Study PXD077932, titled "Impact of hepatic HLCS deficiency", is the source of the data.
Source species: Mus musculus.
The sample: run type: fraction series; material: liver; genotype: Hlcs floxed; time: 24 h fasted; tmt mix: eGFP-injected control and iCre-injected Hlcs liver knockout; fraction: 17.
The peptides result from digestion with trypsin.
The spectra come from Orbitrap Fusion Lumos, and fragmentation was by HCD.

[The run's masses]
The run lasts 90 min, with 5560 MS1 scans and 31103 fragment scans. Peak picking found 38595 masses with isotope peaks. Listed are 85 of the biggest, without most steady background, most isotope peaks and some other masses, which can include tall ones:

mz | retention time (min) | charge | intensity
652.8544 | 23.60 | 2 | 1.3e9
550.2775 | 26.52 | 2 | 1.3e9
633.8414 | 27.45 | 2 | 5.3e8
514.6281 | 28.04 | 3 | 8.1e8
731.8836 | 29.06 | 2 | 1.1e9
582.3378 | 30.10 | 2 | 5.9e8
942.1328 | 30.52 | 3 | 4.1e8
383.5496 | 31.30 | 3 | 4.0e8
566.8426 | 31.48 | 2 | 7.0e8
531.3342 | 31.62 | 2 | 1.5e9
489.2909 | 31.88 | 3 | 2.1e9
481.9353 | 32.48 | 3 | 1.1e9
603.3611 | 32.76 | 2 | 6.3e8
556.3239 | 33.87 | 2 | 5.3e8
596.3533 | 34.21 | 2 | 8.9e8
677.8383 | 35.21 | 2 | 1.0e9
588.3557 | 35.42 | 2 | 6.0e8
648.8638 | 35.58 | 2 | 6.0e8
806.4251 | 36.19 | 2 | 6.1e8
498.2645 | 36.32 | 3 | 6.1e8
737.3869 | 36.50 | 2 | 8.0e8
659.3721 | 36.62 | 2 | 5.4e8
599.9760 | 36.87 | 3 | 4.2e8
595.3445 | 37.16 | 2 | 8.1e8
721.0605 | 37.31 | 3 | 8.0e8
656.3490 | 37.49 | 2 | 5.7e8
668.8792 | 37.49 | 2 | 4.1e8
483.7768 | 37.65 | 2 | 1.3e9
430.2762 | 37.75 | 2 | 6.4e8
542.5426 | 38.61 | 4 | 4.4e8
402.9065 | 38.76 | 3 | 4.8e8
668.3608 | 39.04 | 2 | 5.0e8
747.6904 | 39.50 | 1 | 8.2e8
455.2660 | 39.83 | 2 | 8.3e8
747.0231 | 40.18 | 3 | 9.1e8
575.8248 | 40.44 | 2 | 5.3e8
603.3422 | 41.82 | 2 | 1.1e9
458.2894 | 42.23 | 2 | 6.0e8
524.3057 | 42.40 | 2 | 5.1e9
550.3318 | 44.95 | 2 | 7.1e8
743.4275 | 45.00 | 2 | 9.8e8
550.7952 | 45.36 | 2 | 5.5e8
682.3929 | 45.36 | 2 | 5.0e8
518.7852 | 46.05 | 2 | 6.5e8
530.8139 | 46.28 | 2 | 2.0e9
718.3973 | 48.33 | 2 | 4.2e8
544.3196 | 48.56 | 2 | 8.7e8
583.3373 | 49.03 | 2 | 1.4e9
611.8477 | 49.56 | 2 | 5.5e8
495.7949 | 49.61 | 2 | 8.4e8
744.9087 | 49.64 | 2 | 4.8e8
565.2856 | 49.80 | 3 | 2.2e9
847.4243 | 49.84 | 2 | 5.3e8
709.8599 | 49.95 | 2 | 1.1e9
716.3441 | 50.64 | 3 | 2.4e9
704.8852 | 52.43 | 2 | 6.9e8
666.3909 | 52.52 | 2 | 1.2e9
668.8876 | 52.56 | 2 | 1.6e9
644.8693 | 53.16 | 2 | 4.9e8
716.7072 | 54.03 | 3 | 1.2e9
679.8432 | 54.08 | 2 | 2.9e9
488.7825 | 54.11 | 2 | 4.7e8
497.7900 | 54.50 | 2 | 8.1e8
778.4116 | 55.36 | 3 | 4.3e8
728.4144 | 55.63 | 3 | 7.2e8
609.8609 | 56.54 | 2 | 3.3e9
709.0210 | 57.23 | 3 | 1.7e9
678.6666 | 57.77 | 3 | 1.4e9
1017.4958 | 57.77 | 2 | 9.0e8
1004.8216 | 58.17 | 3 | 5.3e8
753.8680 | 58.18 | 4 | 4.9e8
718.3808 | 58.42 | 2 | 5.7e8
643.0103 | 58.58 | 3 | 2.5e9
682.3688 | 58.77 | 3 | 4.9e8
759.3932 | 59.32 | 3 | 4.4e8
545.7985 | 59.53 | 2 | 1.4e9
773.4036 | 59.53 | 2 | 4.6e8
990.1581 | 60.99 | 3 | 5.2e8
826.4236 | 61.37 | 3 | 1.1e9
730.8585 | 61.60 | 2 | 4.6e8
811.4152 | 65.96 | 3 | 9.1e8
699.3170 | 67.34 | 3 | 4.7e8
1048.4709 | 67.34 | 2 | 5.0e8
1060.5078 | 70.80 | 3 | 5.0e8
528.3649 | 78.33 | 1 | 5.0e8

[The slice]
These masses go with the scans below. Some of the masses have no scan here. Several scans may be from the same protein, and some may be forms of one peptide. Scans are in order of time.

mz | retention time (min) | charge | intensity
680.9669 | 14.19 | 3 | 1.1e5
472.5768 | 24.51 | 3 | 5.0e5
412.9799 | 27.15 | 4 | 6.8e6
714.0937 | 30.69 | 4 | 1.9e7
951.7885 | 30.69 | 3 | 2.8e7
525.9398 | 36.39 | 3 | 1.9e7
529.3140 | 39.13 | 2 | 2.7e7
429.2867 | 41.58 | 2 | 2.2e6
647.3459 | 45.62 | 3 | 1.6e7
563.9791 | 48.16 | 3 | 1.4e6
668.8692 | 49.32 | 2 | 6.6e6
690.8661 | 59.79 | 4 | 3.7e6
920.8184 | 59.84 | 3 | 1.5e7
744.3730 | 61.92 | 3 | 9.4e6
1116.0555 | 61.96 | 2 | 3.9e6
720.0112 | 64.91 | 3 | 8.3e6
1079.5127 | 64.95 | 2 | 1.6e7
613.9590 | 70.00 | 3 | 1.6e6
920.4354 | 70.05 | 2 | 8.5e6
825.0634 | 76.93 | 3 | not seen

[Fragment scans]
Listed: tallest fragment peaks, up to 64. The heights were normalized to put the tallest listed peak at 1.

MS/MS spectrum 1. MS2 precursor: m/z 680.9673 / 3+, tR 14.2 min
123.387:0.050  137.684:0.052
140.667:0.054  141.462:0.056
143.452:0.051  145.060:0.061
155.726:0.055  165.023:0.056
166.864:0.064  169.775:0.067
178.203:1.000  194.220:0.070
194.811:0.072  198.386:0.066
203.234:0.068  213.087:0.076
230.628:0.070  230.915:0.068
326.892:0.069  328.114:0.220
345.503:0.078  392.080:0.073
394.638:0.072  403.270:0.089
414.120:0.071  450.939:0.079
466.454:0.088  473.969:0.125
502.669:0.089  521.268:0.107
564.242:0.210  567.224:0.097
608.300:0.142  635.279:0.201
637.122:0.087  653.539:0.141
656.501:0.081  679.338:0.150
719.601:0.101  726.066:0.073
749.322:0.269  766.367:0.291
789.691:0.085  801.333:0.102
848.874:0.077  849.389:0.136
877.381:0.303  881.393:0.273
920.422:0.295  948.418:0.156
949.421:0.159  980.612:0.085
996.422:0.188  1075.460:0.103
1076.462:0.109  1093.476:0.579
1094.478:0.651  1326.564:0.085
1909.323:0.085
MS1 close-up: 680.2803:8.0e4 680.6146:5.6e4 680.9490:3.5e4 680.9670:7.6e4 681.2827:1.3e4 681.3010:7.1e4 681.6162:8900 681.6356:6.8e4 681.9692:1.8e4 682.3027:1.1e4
Labelled peaks:
- 521.268: y5
- 608.300: y6 +S
- 679.338: y7 +A
- 766.367: y8 +S
- 881.393: y9 +D
- 996.422: y10 +D
- 1093.476: y11 +P
- 564.242: b4
- 635.279: b5 +A
- 749.322: b6 +N
- 877.381: b7 +Q
- 948.418: b8 +A
- 1075.460: y11-H2O
- 849.389: a7
- 920.422: a8
- 328.114: PDD internal
- 949.421: b8 iso1
- 1076.462: y11-H2O iso1
- 1094.478: y11 iso1
Top candidate: YREDANQAPDDSASTTGSR 99%

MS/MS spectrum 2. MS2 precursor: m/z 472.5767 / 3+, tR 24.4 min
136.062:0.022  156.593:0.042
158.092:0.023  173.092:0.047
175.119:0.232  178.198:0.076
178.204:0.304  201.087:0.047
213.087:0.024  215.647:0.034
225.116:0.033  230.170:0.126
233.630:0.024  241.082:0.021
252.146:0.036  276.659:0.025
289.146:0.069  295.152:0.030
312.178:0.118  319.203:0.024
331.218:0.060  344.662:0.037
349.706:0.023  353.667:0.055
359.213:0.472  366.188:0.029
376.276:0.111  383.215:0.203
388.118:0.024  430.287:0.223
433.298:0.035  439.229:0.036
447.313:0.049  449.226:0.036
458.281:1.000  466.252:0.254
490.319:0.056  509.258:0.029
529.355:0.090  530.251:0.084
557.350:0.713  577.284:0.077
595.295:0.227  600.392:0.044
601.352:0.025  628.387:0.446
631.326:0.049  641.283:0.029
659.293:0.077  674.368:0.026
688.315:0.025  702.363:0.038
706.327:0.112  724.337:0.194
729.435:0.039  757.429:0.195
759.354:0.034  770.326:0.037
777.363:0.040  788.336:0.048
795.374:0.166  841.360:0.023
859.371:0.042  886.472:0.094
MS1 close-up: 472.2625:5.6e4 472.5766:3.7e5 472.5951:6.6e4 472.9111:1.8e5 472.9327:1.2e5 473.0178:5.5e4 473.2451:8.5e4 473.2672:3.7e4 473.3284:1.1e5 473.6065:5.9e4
Labelled peaks:
- 175.119: y1 +R
- 312.178: y2 +H
- 156.593: y2++
- 383.215: y3 +A
- 530.251: y4 +M(+15.99)
- 659.293: y5 +E
- 788.336: y6 +E
- 859.371: y7 +A
- 359.213: b1 +(+229.16)-E
- 458.281: b2 +V
- 557.350: b3 +V
- 628.387: b4 +A
- 757.429: b5 +E
- 886.472: b6 +E
- 158.092: y1-NH3
- 295.152: y2-NH3
- 366.188: y3-NH3
- 466.252: y4-CH4SO
- 595.295: y5-CH4SO
- 641.283: y5-H2O
- 724.337: y6-CH4SO
- 770.326: y6-H2O
- 795.374: y7-CH4SO
- 841.360: y7-H2O
- 331.218: a1
- 430.287: a2
- 529.355: a3
- 600.392: a4
- 729.435: a5
- 173.092: AE-CO internal
- 201.087: AE internal
- 230.170: whole tag
Top candidate: (+229.16)-EVVAEEM(+15.99)AHR 99%

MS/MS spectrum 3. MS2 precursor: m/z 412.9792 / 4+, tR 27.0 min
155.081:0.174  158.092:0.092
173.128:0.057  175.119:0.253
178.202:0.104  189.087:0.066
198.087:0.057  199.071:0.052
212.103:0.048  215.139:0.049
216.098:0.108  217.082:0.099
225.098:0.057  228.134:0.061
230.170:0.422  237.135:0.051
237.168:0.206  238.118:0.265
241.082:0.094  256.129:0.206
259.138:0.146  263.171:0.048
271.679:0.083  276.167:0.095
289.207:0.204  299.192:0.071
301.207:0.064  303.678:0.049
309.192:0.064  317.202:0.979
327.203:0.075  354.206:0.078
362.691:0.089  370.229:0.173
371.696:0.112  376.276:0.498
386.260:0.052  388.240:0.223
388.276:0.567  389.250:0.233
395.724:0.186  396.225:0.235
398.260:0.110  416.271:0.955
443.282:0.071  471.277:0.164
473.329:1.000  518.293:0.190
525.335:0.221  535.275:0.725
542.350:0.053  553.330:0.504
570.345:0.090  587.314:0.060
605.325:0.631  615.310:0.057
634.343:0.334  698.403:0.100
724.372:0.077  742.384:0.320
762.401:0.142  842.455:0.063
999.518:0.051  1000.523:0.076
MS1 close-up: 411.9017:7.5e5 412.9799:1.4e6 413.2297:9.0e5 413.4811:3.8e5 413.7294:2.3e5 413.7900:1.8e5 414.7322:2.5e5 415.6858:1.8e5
Labelled peaks:
- 175.119: y1 +R
- 276.167: y2 +T
- 389.250: y3 +L
- 518.293: y4 +E
- 605.325: y5 +S
- 742.384: y6 +H
- 371.696: y6++
- 999.518: y9 +GTV
- 317.202: b1 +(+229.16)-S
- 416.271: b2 +V
- 553.330: b3 +H
- 354.206: b5++ +PG
- 158.092: y1-NH3
- 259.138: y2-NH3
- 587.314: y5-H2O
- 724.372: y6-H2O
- 362.691: y6-H2O++
- 398.260: b2-H2O
- 395.724: b6-H2O++
- 289.207: a1
- 388.276: a2
- 525.335: a3
- 155.081: PG internal
- 189.087: SE-CO internal
- 199.071: SE-H2O internal
- 215.139: LT internal
- 217.082: SE internal
- 225.098: HS internal
- 237.135: VH internal
- 238.118: PGT-H2O internal
- 256.129: PGT internal
- 230.170: whole tag
Top candidate: (+229.16)-SVHPGTVHSELTR 99%

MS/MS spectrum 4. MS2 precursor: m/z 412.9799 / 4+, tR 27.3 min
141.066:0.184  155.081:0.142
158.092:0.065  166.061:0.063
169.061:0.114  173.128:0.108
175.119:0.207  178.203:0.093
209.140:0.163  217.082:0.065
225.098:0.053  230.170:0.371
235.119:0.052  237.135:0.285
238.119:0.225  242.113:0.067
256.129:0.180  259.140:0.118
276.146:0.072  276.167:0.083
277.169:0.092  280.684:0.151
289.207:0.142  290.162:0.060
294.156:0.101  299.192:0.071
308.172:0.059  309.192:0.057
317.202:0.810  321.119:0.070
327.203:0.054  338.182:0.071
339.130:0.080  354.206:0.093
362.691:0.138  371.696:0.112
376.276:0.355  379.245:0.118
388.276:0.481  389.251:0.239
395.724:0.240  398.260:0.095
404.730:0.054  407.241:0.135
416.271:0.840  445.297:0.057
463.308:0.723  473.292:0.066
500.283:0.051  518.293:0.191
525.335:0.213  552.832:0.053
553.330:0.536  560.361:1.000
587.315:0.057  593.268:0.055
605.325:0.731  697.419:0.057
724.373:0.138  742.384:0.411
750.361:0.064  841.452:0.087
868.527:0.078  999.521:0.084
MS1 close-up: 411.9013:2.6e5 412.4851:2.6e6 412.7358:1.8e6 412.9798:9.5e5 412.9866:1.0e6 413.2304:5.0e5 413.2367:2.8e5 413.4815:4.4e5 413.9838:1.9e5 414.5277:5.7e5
Same precursor as scan 3 and at about the same time. The peaks in common include that scan's y1, y2, y3, y4, y5, y6, y6++ and y9.
Labelled peaks:
- 175.119: y1 +R
- 276.167: y2 +T
- 389.251: y3 +L
- 518.293: y4 +E
- 605.325: y5 +S
- 742.384: y6 +H
- 371.696: y6++
- 841.452: y7 +V
- 999.521: y9 +GT
- 317.202: b1 +(+229.16)-S
- 416.271: b2 +V
- 553.330: b3 +H
- 277.169: b3++
- 354.206: b5++ +PG
- 404.730: b6++ +T
- 158.092: y1-NH3
- 259.140: y2-NH3
- 500.283: y4-H2O
- 587.315: y5-H2O
- 724.373: y6-H2O
- 362.691: y6-H2O++
- 398.260: b2-H2O
- 395.724: b6-H2O++
- 289.207: a1
- 388.276: a2
- 525.335: a3
- 155.081: PG internal
- 209.140: VH-CO internal
- 217.082: SE internal
- 225.098: HS internal
- 235.119: HP internal
- 237.135: VH internal
- 238.119: PGT-H2O internal
- 256.129: PGT internal
- 338.182: TVH internal
- 230.170: whole tag
Top candidate: (+229.16)-SVHPGTVHSELTR 99%

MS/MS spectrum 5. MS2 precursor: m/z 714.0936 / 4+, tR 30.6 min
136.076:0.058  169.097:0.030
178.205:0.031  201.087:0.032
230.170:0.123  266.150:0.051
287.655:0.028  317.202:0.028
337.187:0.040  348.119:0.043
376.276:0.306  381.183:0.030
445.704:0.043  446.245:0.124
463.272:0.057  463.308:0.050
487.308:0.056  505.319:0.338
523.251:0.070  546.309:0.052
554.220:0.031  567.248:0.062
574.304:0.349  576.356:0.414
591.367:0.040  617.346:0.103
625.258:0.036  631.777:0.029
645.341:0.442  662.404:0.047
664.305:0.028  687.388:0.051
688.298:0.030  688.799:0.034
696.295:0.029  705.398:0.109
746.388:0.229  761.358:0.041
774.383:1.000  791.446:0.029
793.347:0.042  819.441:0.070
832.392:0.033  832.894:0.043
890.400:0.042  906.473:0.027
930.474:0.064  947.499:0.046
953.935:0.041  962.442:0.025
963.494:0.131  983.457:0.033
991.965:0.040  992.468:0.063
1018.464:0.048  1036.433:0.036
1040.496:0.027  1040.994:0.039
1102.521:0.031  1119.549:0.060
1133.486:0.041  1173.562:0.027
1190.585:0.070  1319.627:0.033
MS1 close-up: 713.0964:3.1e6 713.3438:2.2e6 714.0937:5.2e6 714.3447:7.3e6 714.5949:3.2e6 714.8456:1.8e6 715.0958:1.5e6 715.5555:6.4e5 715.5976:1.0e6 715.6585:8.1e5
Labelled peaks:
- 376.276: y1 +K(+229.16)
- 505.319: y2 +E
- 576.356: y3 +A
- 705.398: y4 +E
- 819.441: y5 +N
- 947.499: y6 +Q
- 1119.549: y8 +GD
- 1190.585: y9 +A
- 1319.627: y10 +E
- 991.965: y17++
- 1040.496: y18++ +P
- 317.202: b1 +(+229.16)-S
- 446.245: b2 +E
- 574.304: b3 +Q
- 645.341: b4 +A
- 774.383: b5 +E
- 832.392: b14++
- 953.935: b17++ +AGD
- 487.308: y2-H2O
- 687.388: y4-H2O
- 930.474: y6-NH3
- 523.251: y7-NH3++
- 1102.521: y8-NH3
- 1173.562: y9-NH3
- 983.457: y17-NH3++
- 546.309: a3
- 617.346: a4
- 746.388: a5
- 169.097: PA internal
- 201.087: AE internal
- 266.150: PPA internal
- 337.187: PPAA internal
- 230.170: whole tag
- 832.894: b14++ iso1
- 992.468: y17++ iso1
- 1040.994: y18++ iso1
Top candidate: (+229.16)-SEQAEPPAAADTHEAGDQNEAEK(+229.16) 99%

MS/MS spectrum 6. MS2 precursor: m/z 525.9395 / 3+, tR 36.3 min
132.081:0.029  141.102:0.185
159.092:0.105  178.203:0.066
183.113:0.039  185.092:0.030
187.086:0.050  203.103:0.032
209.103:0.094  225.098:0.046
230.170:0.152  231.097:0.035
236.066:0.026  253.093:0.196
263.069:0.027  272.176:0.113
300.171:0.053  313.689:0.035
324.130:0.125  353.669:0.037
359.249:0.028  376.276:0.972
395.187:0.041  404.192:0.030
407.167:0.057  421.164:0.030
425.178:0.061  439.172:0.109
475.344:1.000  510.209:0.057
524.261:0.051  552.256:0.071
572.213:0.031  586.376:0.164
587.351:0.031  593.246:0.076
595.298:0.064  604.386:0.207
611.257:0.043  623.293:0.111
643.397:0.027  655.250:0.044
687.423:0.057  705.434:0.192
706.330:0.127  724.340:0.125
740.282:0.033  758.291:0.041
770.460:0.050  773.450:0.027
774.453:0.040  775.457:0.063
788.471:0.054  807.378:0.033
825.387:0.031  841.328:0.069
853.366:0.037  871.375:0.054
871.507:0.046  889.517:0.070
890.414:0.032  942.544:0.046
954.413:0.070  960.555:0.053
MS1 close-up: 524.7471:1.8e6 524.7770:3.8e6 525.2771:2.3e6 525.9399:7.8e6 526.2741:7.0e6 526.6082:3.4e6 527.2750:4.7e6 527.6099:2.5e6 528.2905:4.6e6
Labelled peaks:
- 376.276: y1 +K(+229.16)
- 475.344: y2 +V
- 604.386: y3 +E
- 705.434: y4 +T
- 300.171: b2 +LW
- 552.256: b4 +DH
- 623.293: b5 +A
- 724.340: b6 +T
- 871.375: b7 +M(+15.99)
- 359.249: y1-NH3
- 586.376: y3-H2O
- 687.423: y4-H2O
- 788.471: y5-CH4SO
- 889.517: y6-CH4SO
- 960.555: y7-CH4SO
- 706.330: b6-H2O
- 353.669: b6-H2O++
- 807.378: b7-CH4SO
- 853.366: b7-H2O
- 954.413: b8-H2O
- 272.176: a2
- 524.261: a4
- 595.298: a5
- 203.103: TE-CO internal
- 209.103: HA internal
- 225.098: DH-CO internal
- 231.097: TE internal
- 253.093: DH internal
- 324.130: DHA internal
- 425.178: DHAT internal
- 439.172: WDH internal
- 510.209: WDHA internal
- 159.092: imm(W)
- 230.170: whole tag
Top candidate: LWDHATM(+15.99)TEVK(+229.16) 99%

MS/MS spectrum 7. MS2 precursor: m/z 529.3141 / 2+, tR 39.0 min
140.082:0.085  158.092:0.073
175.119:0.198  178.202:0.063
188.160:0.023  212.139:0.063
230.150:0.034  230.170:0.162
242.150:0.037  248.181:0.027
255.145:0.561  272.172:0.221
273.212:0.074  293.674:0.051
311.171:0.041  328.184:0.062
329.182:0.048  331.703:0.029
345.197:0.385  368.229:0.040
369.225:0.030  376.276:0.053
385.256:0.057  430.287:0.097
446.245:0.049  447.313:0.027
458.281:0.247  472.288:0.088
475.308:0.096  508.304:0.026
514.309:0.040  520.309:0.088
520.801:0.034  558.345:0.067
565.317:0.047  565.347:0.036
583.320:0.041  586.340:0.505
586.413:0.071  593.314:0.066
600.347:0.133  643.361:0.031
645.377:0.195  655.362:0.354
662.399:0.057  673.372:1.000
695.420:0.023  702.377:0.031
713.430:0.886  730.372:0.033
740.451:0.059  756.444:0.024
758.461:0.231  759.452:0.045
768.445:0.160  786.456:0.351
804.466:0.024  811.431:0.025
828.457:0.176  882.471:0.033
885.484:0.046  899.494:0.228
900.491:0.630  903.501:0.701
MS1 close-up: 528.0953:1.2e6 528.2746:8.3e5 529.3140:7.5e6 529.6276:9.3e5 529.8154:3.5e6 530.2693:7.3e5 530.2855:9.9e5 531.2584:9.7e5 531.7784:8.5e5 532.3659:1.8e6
Labelled peaks:
- 175.119: y1 +R
- 272.172: y2 +P
- 385.256: y3 +L
- 472.288: y4 +S
- 600.347: y5 +Q
- 713.430: y6 +I
- 345.197: b1 +(+229.16)-D
- 458.281: b2 +I
- 586.340: b3 +Q
- 673.372: b4 +S
- 786.456: b5 +L
- 158.092: y1-NH3
- 255.145: y2-NH3
- 368.229: y3-NH3
- 583.320: y5-NH3
- 695.420: y6-H2O
- 655.362: b4-H2O
- 768.445: b5-H2O
- 430.287: a2
- 558.345: a3
- 645.377: a4
- 758.461: a5
- 520.309: p-H2O++
- 520.801: p-NH3++
- 242.150: IQ internal
- 311.171: IQS-H2O internal
- 329.182: IQS internal
- 230.170: whole tag
Top candidate: (+229.16)-DIQSLPR 99%

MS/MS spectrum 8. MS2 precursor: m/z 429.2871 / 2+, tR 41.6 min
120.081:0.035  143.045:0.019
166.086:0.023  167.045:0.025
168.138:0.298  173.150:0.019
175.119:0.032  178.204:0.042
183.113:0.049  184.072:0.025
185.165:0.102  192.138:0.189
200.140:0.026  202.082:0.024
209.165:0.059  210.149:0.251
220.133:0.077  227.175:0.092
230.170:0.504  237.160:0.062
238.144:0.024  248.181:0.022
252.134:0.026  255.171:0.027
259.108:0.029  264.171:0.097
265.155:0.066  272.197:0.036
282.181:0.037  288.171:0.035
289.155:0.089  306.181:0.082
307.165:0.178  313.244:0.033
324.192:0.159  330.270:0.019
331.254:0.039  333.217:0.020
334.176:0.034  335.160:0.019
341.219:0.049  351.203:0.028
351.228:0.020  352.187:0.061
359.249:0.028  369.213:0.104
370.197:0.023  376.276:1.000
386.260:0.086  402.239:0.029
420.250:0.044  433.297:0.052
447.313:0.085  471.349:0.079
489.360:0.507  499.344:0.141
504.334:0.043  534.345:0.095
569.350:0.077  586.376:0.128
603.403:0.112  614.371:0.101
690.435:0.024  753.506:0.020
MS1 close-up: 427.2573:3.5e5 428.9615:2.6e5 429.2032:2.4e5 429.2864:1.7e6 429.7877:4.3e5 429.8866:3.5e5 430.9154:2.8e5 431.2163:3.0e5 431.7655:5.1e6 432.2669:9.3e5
Labelled peaks: none made
Top candidate: unassigned

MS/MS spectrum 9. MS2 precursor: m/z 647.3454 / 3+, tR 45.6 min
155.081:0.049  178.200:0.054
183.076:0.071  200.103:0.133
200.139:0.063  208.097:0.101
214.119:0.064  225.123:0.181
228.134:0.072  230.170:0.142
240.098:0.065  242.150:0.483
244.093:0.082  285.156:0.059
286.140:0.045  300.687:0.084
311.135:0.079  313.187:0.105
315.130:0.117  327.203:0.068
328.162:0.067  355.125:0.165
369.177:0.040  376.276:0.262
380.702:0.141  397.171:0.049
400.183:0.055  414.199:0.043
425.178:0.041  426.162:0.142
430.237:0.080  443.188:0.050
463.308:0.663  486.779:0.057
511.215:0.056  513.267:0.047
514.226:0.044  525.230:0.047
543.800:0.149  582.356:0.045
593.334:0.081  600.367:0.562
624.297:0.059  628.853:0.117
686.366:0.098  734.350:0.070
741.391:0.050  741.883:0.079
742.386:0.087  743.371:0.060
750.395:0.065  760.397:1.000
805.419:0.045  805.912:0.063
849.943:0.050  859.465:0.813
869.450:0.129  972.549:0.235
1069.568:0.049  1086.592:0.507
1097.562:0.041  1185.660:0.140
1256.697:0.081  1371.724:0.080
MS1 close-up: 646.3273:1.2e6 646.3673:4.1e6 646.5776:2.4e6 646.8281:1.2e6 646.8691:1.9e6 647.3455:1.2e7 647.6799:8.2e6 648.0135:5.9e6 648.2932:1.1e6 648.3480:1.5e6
Labelled peaks:
- 376.276: y1 +K(+229.16)
- 463.308: y2 +S
- 600.367: y3 +H
- 300.687: y3++
- 760.397: y4 +C(+57.02)
- 380.702: y4++
- 859.465: y5 +V
- 430.237: y5++
- 972.549: y6 +I
- 486.779: y6++
- 1086.592: y7 +N
- 543.800: y7++
- 1185.660: y8 +V
- 593.334: y8++
- 1256.697: y9 +A
- 628.853: y9++
- 1371.724: y10 +D
- 686.366: y10++
- 750.395: y11++ +Q
- 849.943: y13++ +AQ
- 242.150: b2 +LQ
- 313.187: b3 +A
- 582.356: y3-H2O
- 742.386: y4-H2O
- 743.371: y4-NH3
- 1069.568: y7-NH3
- 741.391: y11-H2O++
- 741.883: y11-NH3++
- 805.419: y12-H2O++
- 805.912: y12-NH3++
- 225.123: b2-NH3
- 200.103: QA internal
- 200.139: NI-CO internal
- 214.119: VN internal
- 228.134: NI internal
- 244.093: QD internal
- 285.156: AVN internal
- 286.140: DAV internal
- 315.130: QDA internal
- 327.203: VNI internal
- 328.162: QAQ internal
- 400.183: DAVN internal
- 414.199: QDAV internal
- 443.188: AQQD internal
- 230.170: whole tag
Top candidate: LQAQQDAVNIVC(+57.02)HSK(+229.16) 99%

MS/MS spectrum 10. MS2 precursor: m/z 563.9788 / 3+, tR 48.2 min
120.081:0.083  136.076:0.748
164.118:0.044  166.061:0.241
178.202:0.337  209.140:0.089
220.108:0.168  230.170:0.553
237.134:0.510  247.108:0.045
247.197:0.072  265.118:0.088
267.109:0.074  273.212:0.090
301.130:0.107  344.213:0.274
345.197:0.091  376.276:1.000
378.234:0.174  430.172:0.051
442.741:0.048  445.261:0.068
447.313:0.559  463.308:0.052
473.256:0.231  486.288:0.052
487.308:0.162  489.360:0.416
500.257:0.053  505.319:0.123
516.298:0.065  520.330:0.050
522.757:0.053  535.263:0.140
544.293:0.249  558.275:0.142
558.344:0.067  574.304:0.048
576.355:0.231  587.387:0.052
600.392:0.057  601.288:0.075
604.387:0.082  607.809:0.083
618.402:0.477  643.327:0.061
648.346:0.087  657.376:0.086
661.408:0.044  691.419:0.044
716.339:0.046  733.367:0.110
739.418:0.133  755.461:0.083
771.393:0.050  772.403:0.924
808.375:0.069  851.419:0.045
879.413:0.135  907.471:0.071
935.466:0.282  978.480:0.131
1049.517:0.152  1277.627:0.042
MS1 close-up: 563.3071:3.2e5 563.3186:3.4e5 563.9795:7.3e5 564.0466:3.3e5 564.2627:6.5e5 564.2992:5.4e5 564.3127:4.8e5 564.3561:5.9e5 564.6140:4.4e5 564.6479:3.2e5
Labelled peaks:
- 376.276: y1 +K(+229.16)
- 489.360: y2 +L
- 618.402: y3 +E
- 755.461: y4 +H
- 378.234: y4++
- 345.197: b1 +(+229.16)-D
- 473.256: b2 +Q
- 544.293: b3 +A
- 657.376: b4 +I
- 772.403: b5 +D
- 935.466: b6 +Y
- 601.288: b8++ +HE
- 600.392: y3-H2O
- 445.261: a2
- 516.298: a3
- 907.471: a6
- 267.109: HE internal
- 301.130: YH internal
- 430.172: YHE internal
- 136.076: imm(Y)
- 230.170: whole tag
Top candidate: (+229.16)-DQAIDYHELK(+229.16) 99%

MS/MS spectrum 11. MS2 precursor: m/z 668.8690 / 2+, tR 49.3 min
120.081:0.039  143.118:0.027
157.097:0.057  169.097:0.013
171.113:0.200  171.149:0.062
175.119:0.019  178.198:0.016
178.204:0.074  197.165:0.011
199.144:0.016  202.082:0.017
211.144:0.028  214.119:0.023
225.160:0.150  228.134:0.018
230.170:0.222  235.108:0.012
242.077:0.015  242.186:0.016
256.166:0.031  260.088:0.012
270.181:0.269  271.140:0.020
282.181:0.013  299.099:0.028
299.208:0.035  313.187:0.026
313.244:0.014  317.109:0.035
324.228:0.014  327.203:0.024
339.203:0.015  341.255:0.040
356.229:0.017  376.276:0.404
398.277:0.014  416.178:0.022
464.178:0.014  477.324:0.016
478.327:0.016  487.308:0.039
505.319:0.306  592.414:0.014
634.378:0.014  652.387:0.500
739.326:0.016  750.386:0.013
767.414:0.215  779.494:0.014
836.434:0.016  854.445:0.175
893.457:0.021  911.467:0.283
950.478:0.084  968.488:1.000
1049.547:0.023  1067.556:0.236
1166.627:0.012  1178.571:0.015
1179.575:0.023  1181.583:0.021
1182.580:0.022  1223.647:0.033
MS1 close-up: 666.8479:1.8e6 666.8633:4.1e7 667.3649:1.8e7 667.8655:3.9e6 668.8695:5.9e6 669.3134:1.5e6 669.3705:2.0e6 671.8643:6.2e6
Labelled peaks:
- 376.276: y1 +K(+229.16)
- 505.319: y2 +E
- 652.387: y3 +F
- 767.414: y4 +D
- 854.445: y5 +S
- 911.467: y6 +G
- 968.488: y7 +G
- 1067.556: y8 +V
- 1166.627: y9 +V
- 1223.647: y10 +G
- 171.113: b2 +IG
- 270.181: b3 +V
- 487.308: y2-H2O
- 634.378: y3-H2O
- 750.386: y4-NH3
- 836.434: y5-H2O
- 893.457: y6-H2O
- 950.478: y7-H2O
- 1049.547: y8-H2O
- 143.118: a2
- 242.186: a3
- 157.097: GV internal
- 171.149: VV-CO internal
- 199.144: VV internal
- 202.082: GGS internal
- 214.119: VGG internal
- 242.077: GSD-H2O internal
- 256.166: GVV internal
- 260.088: GSD internal
- 313.187: GVVG internal
- 317.109: GGSD internal
- 120.081: imm(F)
- 230.170: whole tag
Top candidate: IGVVGGSDFEK(+229.16) 99%

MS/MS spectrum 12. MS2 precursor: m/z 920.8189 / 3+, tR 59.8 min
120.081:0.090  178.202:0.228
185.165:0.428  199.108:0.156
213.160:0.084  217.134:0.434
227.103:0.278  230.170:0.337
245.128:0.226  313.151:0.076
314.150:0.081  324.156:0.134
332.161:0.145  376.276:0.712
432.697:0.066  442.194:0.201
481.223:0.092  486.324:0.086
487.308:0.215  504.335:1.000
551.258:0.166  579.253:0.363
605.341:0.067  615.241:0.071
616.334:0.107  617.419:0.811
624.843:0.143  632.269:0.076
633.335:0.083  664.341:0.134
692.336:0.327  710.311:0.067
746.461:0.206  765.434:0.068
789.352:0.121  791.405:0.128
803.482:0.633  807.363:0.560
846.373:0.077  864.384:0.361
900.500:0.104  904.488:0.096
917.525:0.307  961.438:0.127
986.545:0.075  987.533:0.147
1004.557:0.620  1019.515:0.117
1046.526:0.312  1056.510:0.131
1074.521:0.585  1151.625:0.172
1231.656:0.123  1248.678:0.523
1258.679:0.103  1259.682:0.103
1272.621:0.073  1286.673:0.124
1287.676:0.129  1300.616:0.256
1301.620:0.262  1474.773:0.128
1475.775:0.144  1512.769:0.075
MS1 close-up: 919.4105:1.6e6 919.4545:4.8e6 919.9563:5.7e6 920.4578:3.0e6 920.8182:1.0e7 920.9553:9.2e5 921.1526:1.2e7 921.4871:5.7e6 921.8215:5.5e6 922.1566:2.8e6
Labelled peaks:
- 376.276: y1 +K(+229.16)
- 504.335: y2 +Q
- 617.419: y3 +I
- 746.461: y4 +E
- 803.482: y5 +G
- 917.525: y6 +N
- 1004.557: y7 +S
- 1151.625: y8 +F
- 1248.678: y9 +P
- 624.843: y9++
- 1474.773: y11 +PE
- 213.160: b2 +VI
- 791.405: b7
- 904.488: b8 +L
- 1019.515: b9 +D
- 1286.673: b12 +GPL
- 1512.769: b14 +PE
- 486.324: y2-H2O
- 487.308: y2-NH3
- 900.500: y6-NH3
- 986.545: y7-H2O
- 987.533: y7-NH3
- 1231.656: y9-NH3
- 616.334: y9-NH3++
- 185.165: a2
- 1258.679: a12
- 199.108: PE-CO internal
- 217.134: PF-CO internal
- 227.103: PE internal
- 245.128: PF internal
- 313.151: PSQ internal
- 314.150: PFS-H2O internal
- 324.156: PEP internal
- 332.161: PFS internal
- 442.194: PSQE internal
- 579.253: PSQEH internal
- 632.269: PFSNGE internal
- 692.336: PSQEHL internal
- 120.081: imm(F)
- 230.170: whole tag
- 1259.682: a12 iso1
- 1287.676: b12 iso1
- 1475.775: y11 iso1
Top candidate: VIPSQEHLDGPLPEPFSNGEIQK(+229.16) 99%

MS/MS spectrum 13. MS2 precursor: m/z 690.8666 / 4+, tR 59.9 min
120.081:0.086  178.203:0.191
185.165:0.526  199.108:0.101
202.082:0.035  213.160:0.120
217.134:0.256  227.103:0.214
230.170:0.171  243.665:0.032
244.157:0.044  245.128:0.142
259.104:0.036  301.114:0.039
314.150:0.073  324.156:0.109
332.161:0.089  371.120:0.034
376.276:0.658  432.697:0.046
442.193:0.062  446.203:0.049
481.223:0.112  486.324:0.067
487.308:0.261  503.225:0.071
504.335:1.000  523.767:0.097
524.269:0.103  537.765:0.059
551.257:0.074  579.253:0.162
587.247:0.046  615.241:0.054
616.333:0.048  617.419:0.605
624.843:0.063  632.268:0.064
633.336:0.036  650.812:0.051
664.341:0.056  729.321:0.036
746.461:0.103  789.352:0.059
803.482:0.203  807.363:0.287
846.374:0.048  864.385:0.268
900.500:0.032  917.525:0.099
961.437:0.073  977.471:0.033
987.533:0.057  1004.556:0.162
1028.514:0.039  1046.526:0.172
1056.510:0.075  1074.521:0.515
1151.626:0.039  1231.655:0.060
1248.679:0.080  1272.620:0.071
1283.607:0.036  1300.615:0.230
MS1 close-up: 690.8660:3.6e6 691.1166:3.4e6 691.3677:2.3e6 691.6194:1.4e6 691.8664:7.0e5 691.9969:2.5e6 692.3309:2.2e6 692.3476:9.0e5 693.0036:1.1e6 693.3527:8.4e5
Same neutral mass as scan 12, at another charge and at about the same time. The peaks in common include scan 12's y3, y4, y5, y6, y7, y8, y9 and y9++.
Labelled peaks:
- 376.276: y1 +K(+229.16)
- 504.335: y2 +Q
- 617.419: y3 +I
- 746.461: y4 +E
- 803.482: y5 +G
- 917.525: y6 +N
- 1004.556: y7 +S
- 1151.626: y8 +F
- 1248.679: y9 +P
- 624.843: y9++
- 213.160: b2 +VI
- 486.324: y2-H2O
- 487.308: y2-NH3
- 244.157: y2-NH3++
- 900.500: y6-NH3
- 987.533: y7-NH3
- 1231.655: y9-NH3
- 616.333: y9-NH3++
- 185.165: a2
- 199.108: PE-CO internal
- 202.082: SN internal
- 217.134: PF-CO internal
- 227.103: PE internal
- 245.128: PF internal
- 259.104: SNG internal
- 301.114: NGE internal
- 314.150: PFS-H2O internal
- 324.156: PEP internal
- 332.161: PFS internal
- 442.193: PSQE internal
- 446.203: PFSN internal
- 503.225: PFSNG internal
- 579.253: PSQEH internal
- 632.268: PFSNGE internal
- 120.081: imm(F)
- 230.170: whole tag
Top candidate: VIPSQEHLDGPLPEPFSNGEIQK(+229.16) 90%

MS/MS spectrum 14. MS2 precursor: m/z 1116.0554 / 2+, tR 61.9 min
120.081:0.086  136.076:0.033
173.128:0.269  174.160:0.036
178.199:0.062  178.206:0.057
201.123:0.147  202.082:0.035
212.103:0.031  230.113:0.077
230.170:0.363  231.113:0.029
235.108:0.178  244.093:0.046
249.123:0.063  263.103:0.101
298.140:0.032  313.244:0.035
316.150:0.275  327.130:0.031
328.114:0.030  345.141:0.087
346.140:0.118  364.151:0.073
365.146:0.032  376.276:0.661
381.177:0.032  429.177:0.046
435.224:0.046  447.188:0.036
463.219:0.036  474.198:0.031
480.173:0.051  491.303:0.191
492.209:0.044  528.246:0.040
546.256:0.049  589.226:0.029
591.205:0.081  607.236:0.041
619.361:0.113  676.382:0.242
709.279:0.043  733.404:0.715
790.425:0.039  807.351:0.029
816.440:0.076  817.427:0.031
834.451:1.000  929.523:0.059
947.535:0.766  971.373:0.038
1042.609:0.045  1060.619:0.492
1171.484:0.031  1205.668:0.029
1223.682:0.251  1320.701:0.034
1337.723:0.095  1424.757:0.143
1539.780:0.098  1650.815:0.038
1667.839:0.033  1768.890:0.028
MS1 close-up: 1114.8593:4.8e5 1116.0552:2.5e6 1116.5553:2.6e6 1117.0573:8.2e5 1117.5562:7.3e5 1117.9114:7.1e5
Labelled peaks:
- 376.276: y1 +K(+229.16)
- 491.303: y2 +D
- 619.361: y3 +Q
- 676.382: y4 +G
- 733.404: y5 +G
- 834.451: y6 +T
- 947.535: y7 +L
- 1060.619: y8 +L
- 1223.682: y9 +Y
- 1337.723: y10 +N
- 1424.757: y11 +S
- 1539.780: y12 +D
- 1667.839: y13 +Q
- 1768.890: y14 +T
- 201.123: b2 +TV
- 316.150: b3 +D
- 463.219: b4 +F
- 807.351: b7 +TQD
- 1171.484: b10 +SNY
- 816.440: y6-H2O
- 817.427: y6-NH3
- 929.523: y7-H2O
- 1042.609: y8-H2O
- 1205.668: y9-H2O
- 1320.701: y10-NH3
- 1650.815: y13-NH3
- 298.140: b3-H2O
- 546.256: b5-H2O
- 173.128: a2
- 435.224: a4
- 202.082: SN internal
- 212.103: TQ-H2O internal
- 230.113: TQ internal
- 231.113: FT-H2O internal
- 235.108: DF-CO internal
- 244.093: QD internal
- 249.123: FT internal
- 263.103: DF internal
- 327.130: TQD-H2O internal
- 345.141: TQD internal
- 346.140: DFT-H2O internal
- 364.151: DFT internal
- 365.146: SNY internal
- 480.173: DSNY internal
- 492.209: DFTQ internal
- 120.081: imm(F)
- 136.076: imm(Y)
- 230.170: whole tag
Top candidate: TVDFTQDSNYLLTGGQDK(+229.16) 99%

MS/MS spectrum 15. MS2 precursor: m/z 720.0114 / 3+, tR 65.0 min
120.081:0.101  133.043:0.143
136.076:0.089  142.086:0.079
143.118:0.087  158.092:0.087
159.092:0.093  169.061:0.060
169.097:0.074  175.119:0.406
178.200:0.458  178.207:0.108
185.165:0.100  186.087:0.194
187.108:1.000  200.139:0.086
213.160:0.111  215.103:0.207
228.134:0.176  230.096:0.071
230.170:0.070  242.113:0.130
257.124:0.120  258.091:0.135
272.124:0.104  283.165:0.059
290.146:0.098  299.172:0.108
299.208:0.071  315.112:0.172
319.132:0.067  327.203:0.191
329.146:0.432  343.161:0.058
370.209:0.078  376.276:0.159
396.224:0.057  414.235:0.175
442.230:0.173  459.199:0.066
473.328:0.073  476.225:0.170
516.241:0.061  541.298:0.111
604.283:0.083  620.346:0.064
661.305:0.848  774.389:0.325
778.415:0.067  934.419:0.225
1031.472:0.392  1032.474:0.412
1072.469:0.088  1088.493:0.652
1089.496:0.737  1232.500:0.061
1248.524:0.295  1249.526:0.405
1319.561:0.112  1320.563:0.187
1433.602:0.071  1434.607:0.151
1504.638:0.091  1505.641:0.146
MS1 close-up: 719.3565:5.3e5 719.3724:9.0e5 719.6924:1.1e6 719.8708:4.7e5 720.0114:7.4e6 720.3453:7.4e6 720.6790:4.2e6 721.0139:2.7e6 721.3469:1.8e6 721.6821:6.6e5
Labelled peaks:
- 175.119: y1 +R
- 290.146: y2 +D
- 476.225: y3 +W
- 604.283: y4 +Q
- 661.305: y5 +G
- 774.389: y6 +I
- 934.419: y7 +C(+57.02)
- 1031.472: y8 +P
- 516.241: y8++
- 1088.493: y9 +G
- 1248.524: y10 +C(+57.02)
- 1319.561: y11 +A
- 1433.602: y12 +N
- 1504.638: y13 +A
- 215.103: b2 +DV
- 272.124: b3 +G
- 329.146: b4 +G
- 442.230: b5 +I
- 541.298: b6 +V
- 158.092: y1-NH3
- 459.199: y3-NH3
- 187.108: a2
- 414.235: a5
- 185.165: IV-CO internal
- 186.087: AN internal
- 213.160: IV internal
- 228.134: GGI internal
- 230.096: PC(+57.02)-CO internal
- 257.124: ANA internal
- 258.091: PC(+57.02) internal
- 299.172: LAN internal
- 315.112: C(+57.02)GP internal
- 327.203: VGGI internal
- 370.209: LANA internal
- 133.043: imm(C(cam))
- 159.092: imm(W)
- 1032.474: y8 iso1
- 1089.496: y9 iso1
- 1249.526: y10 iso1
- 1505.641: y13 iso1
Top candidate: DVGGIVLANAC(+57.02)GPC(+57.02)IGQWDR 99%

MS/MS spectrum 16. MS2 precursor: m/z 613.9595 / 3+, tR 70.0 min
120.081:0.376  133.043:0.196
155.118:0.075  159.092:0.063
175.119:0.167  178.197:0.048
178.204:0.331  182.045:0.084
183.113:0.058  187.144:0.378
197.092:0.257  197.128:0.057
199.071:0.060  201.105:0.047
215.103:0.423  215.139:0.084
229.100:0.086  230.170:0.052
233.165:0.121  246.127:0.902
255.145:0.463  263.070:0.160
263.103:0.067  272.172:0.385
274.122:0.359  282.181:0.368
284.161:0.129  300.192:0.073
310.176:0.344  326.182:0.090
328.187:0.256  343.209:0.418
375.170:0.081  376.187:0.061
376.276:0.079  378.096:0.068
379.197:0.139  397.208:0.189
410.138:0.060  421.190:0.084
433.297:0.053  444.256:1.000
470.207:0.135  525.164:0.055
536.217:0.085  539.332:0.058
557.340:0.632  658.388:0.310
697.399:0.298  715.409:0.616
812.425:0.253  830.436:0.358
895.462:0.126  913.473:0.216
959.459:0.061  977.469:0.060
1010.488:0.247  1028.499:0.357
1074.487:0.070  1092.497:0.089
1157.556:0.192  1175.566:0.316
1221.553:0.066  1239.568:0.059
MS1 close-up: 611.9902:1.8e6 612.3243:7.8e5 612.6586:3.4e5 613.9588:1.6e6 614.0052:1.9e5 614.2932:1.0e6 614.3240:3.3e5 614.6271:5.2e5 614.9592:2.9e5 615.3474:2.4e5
Labelled peaks:
- 175.119: y1 +R
- 272.172: y2 +P
- 343.209: y3 +A
- 444.256: y4 +T
- 557.340: y5 +L
- 658.388: y6 +T
- 715.409: y7 +G
- 830.436: y8 +D
- 977.469: y9 +M(+15.99)
- 1092.497: y10 +D
- 1239.568: y11 +F
- 215.103: b2 +(+42.01)-AT
- 328.187: b3 +L
- 255.145: y2-NH3
- 326.182: y3-NH3
- 539.332: y5-H2O
- 697.399: y7-H2O
- 812.425: y8-H2O
- 913.473: y9-CH4SO
- 959.459: y9-H2O
- 1028.499: y10-CH4SO
- 1074.487: y10-H2O
- 1175.566: y11-CH4SO
- 1221.553: y11-H2O
- 197.092: b2-H2O
- 310.176: b3-H2O
- 470.207: b4-H2O
- 300.192: a3
- 187.144: TL-CO internal
- 197.128: TL-H2O internal
- 215.139: TL internal
- 246.127: LC(+57.02)-CO internal
- 263.070: DM(+15.99) internal
- 263.103: FD internal
- 274.122: LC(+57.02) internal
- 375.170: TLC(+57.02) internal
- 376.187: LFD internal
- 378.096: DM(+15.99)D internal
- 410.138: FDM(+15.99) internal
- 421.190: C(+57.02)LF internal
- 525.164: FDM(+15.99)D internal
- 536.217: C(+57.02)LFD internal
- 120.081: imm(F)
- 133.043: imm(C(cam))
Top candidate: (+42.01)-ATLC(+57.02)LFDM(+15.99)DGTLTAPR 99%

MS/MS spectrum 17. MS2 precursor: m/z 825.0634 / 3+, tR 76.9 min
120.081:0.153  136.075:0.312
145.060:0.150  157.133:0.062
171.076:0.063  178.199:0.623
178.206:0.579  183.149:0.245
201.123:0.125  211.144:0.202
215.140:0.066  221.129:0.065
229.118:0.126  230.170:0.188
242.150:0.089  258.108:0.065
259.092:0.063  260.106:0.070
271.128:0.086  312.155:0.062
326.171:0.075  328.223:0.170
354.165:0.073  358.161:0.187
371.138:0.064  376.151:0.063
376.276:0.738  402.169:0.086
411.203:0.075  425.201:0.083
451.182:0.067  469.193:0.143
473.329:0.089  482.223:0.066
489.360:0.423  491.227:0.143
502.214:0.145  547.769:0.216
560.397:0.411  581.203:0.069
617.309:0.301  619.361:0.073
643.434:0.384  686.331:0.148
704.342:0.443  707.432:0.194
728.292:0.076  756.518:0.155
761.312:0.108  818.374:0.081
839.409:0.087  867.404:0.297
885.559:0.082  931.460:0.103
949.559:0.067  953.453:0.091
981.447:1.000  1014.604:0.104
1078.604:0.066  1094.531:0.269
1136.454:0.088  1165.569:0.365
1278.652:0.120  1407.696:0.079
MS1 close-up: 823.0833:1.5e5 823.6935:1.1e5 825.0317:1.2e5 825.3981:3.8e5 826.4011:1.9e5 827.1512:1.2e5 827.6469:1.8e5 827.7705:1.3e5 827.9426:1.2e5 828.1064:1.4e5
Labelled peaks:
- 328.223: y3 +PIV
- 617.309: b5
- 704.342: b6 +S
- 867.404: b7 +Y
- 981.447: b8 +N
- 1094.531: b9 +L
- 1165.569: b10 +A
- 1278.652: b11 +I
- 1407.696: b12 +E
- 686.331: b6-H2O
- 839.409: a7
- 953.453: a8
- 326.171: DPI internal
- 120.081: imm(F)
- 136.075: imm(Y)
- 230.170: whole tag
Top candidate: (+229.16)-GGTGDSYNLAIESAC(+57.02)TFGDPIV 90%

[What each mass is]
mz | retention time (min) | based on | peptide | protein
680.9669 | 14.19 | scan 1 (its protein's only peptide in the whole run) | YREDANQAPDDSASTTGSR | Zbtb1 (rests on one peptide)
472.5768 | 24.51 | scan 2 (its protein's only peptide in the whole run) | (+229.16)-EVVAEEM(+15.99)AHR | Fnbp1l (rests on one peptide)
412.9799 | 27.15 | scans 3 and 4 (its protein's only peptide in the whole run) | (+229.16)-SVHPGTVHSELTR | Rdh11 (rests on one peptide)
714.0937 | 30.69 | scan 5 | (+229.16)-SEQAEPPAAADTHEAGDQNEAEK(+229.16) | Nherf1
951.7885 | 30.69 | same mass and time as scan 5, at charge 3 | (+229.16)-SEQAEPPAAADTHEAGDQNEAEK(+229.16) | Nherf1
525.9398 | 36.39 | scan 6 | LWDHATM(+15.99)TEVK(+229.16) | Strap
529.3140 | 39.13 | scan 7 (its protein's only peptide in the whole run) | (+229.16)-DIQSLPR | Ehd3 (or a close relative) (rests on one peptide)
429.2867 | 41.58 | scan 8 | not assigned | -
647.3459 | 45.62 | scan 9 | LQAQQDAVNIVC(+57.02)HSK(+229.16) | Psmd4
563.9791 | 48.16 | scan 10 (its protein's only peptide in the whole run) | (+229.16)-DQAIDYHELK(+229.16) | Cetn3 (rests on one peptide)
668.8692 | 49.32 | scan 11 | IGVVGGSDFEK(+229.16) | Pmm2
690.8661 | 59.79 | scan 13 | VIPSQEHLDGPLPEPFSNGEIQK(+229.16) | Nherf1
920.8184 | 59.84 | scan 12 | VIPSQEHLDGPLPEPFSNGEIQK(+229.16) | Nherf1
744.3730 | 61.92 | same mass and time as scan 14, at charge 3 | TVDFTQDSNYLLTGGQDK(+229.16) | Strap
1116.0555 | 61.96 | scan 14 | TVDFTQDSNYLLTGGQDK(+229.16) | Strap
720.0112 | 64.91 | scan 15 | DVGGIVLANAC(+57.02)GPC(+57.02)IGQWDR | Aco2
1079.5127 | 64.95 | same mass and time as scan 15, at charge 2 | DVGGIVLANAC(+57.02)GPC(+57.02)IGQWDR | Aco2
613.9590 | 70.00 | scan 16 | (+42.01)-ATLC(+57.02)LFDM(+15.99)DGTLTAPR | Pmm2
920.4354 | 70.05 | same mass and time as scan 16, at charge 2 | (+42.01)-ATLC(+57.02)LFDM(+15.99)DGTLTAPR | Pmm2
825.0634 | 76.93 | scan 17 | (+229.16)-GGTGDSYNLAIESAC(+57.02)TFGDPIV | Ctsz

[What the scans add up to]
- Scans 5, 12 and 13: 2 peptides of Na(+)/H(+) exchange regulatory cofactor NHE-RF1 (Nherf1, P70441). These scans cover residues 117-139 and 239-261 of its 355 residues.
- Scans 6 and 14: 2 peptides of Serine-threonine kinase receptor-associated protein (Strap, Q9Z1Z2). These scans cover residues 105-122 and 168-178 of its 350 residues.
- Scans 11 and 16: 2 peptides of Phosphomannomutase 2 (Pmm2, Q9Z2M7). These scans cover residues 2-17 and 37-47 of its 242 residues.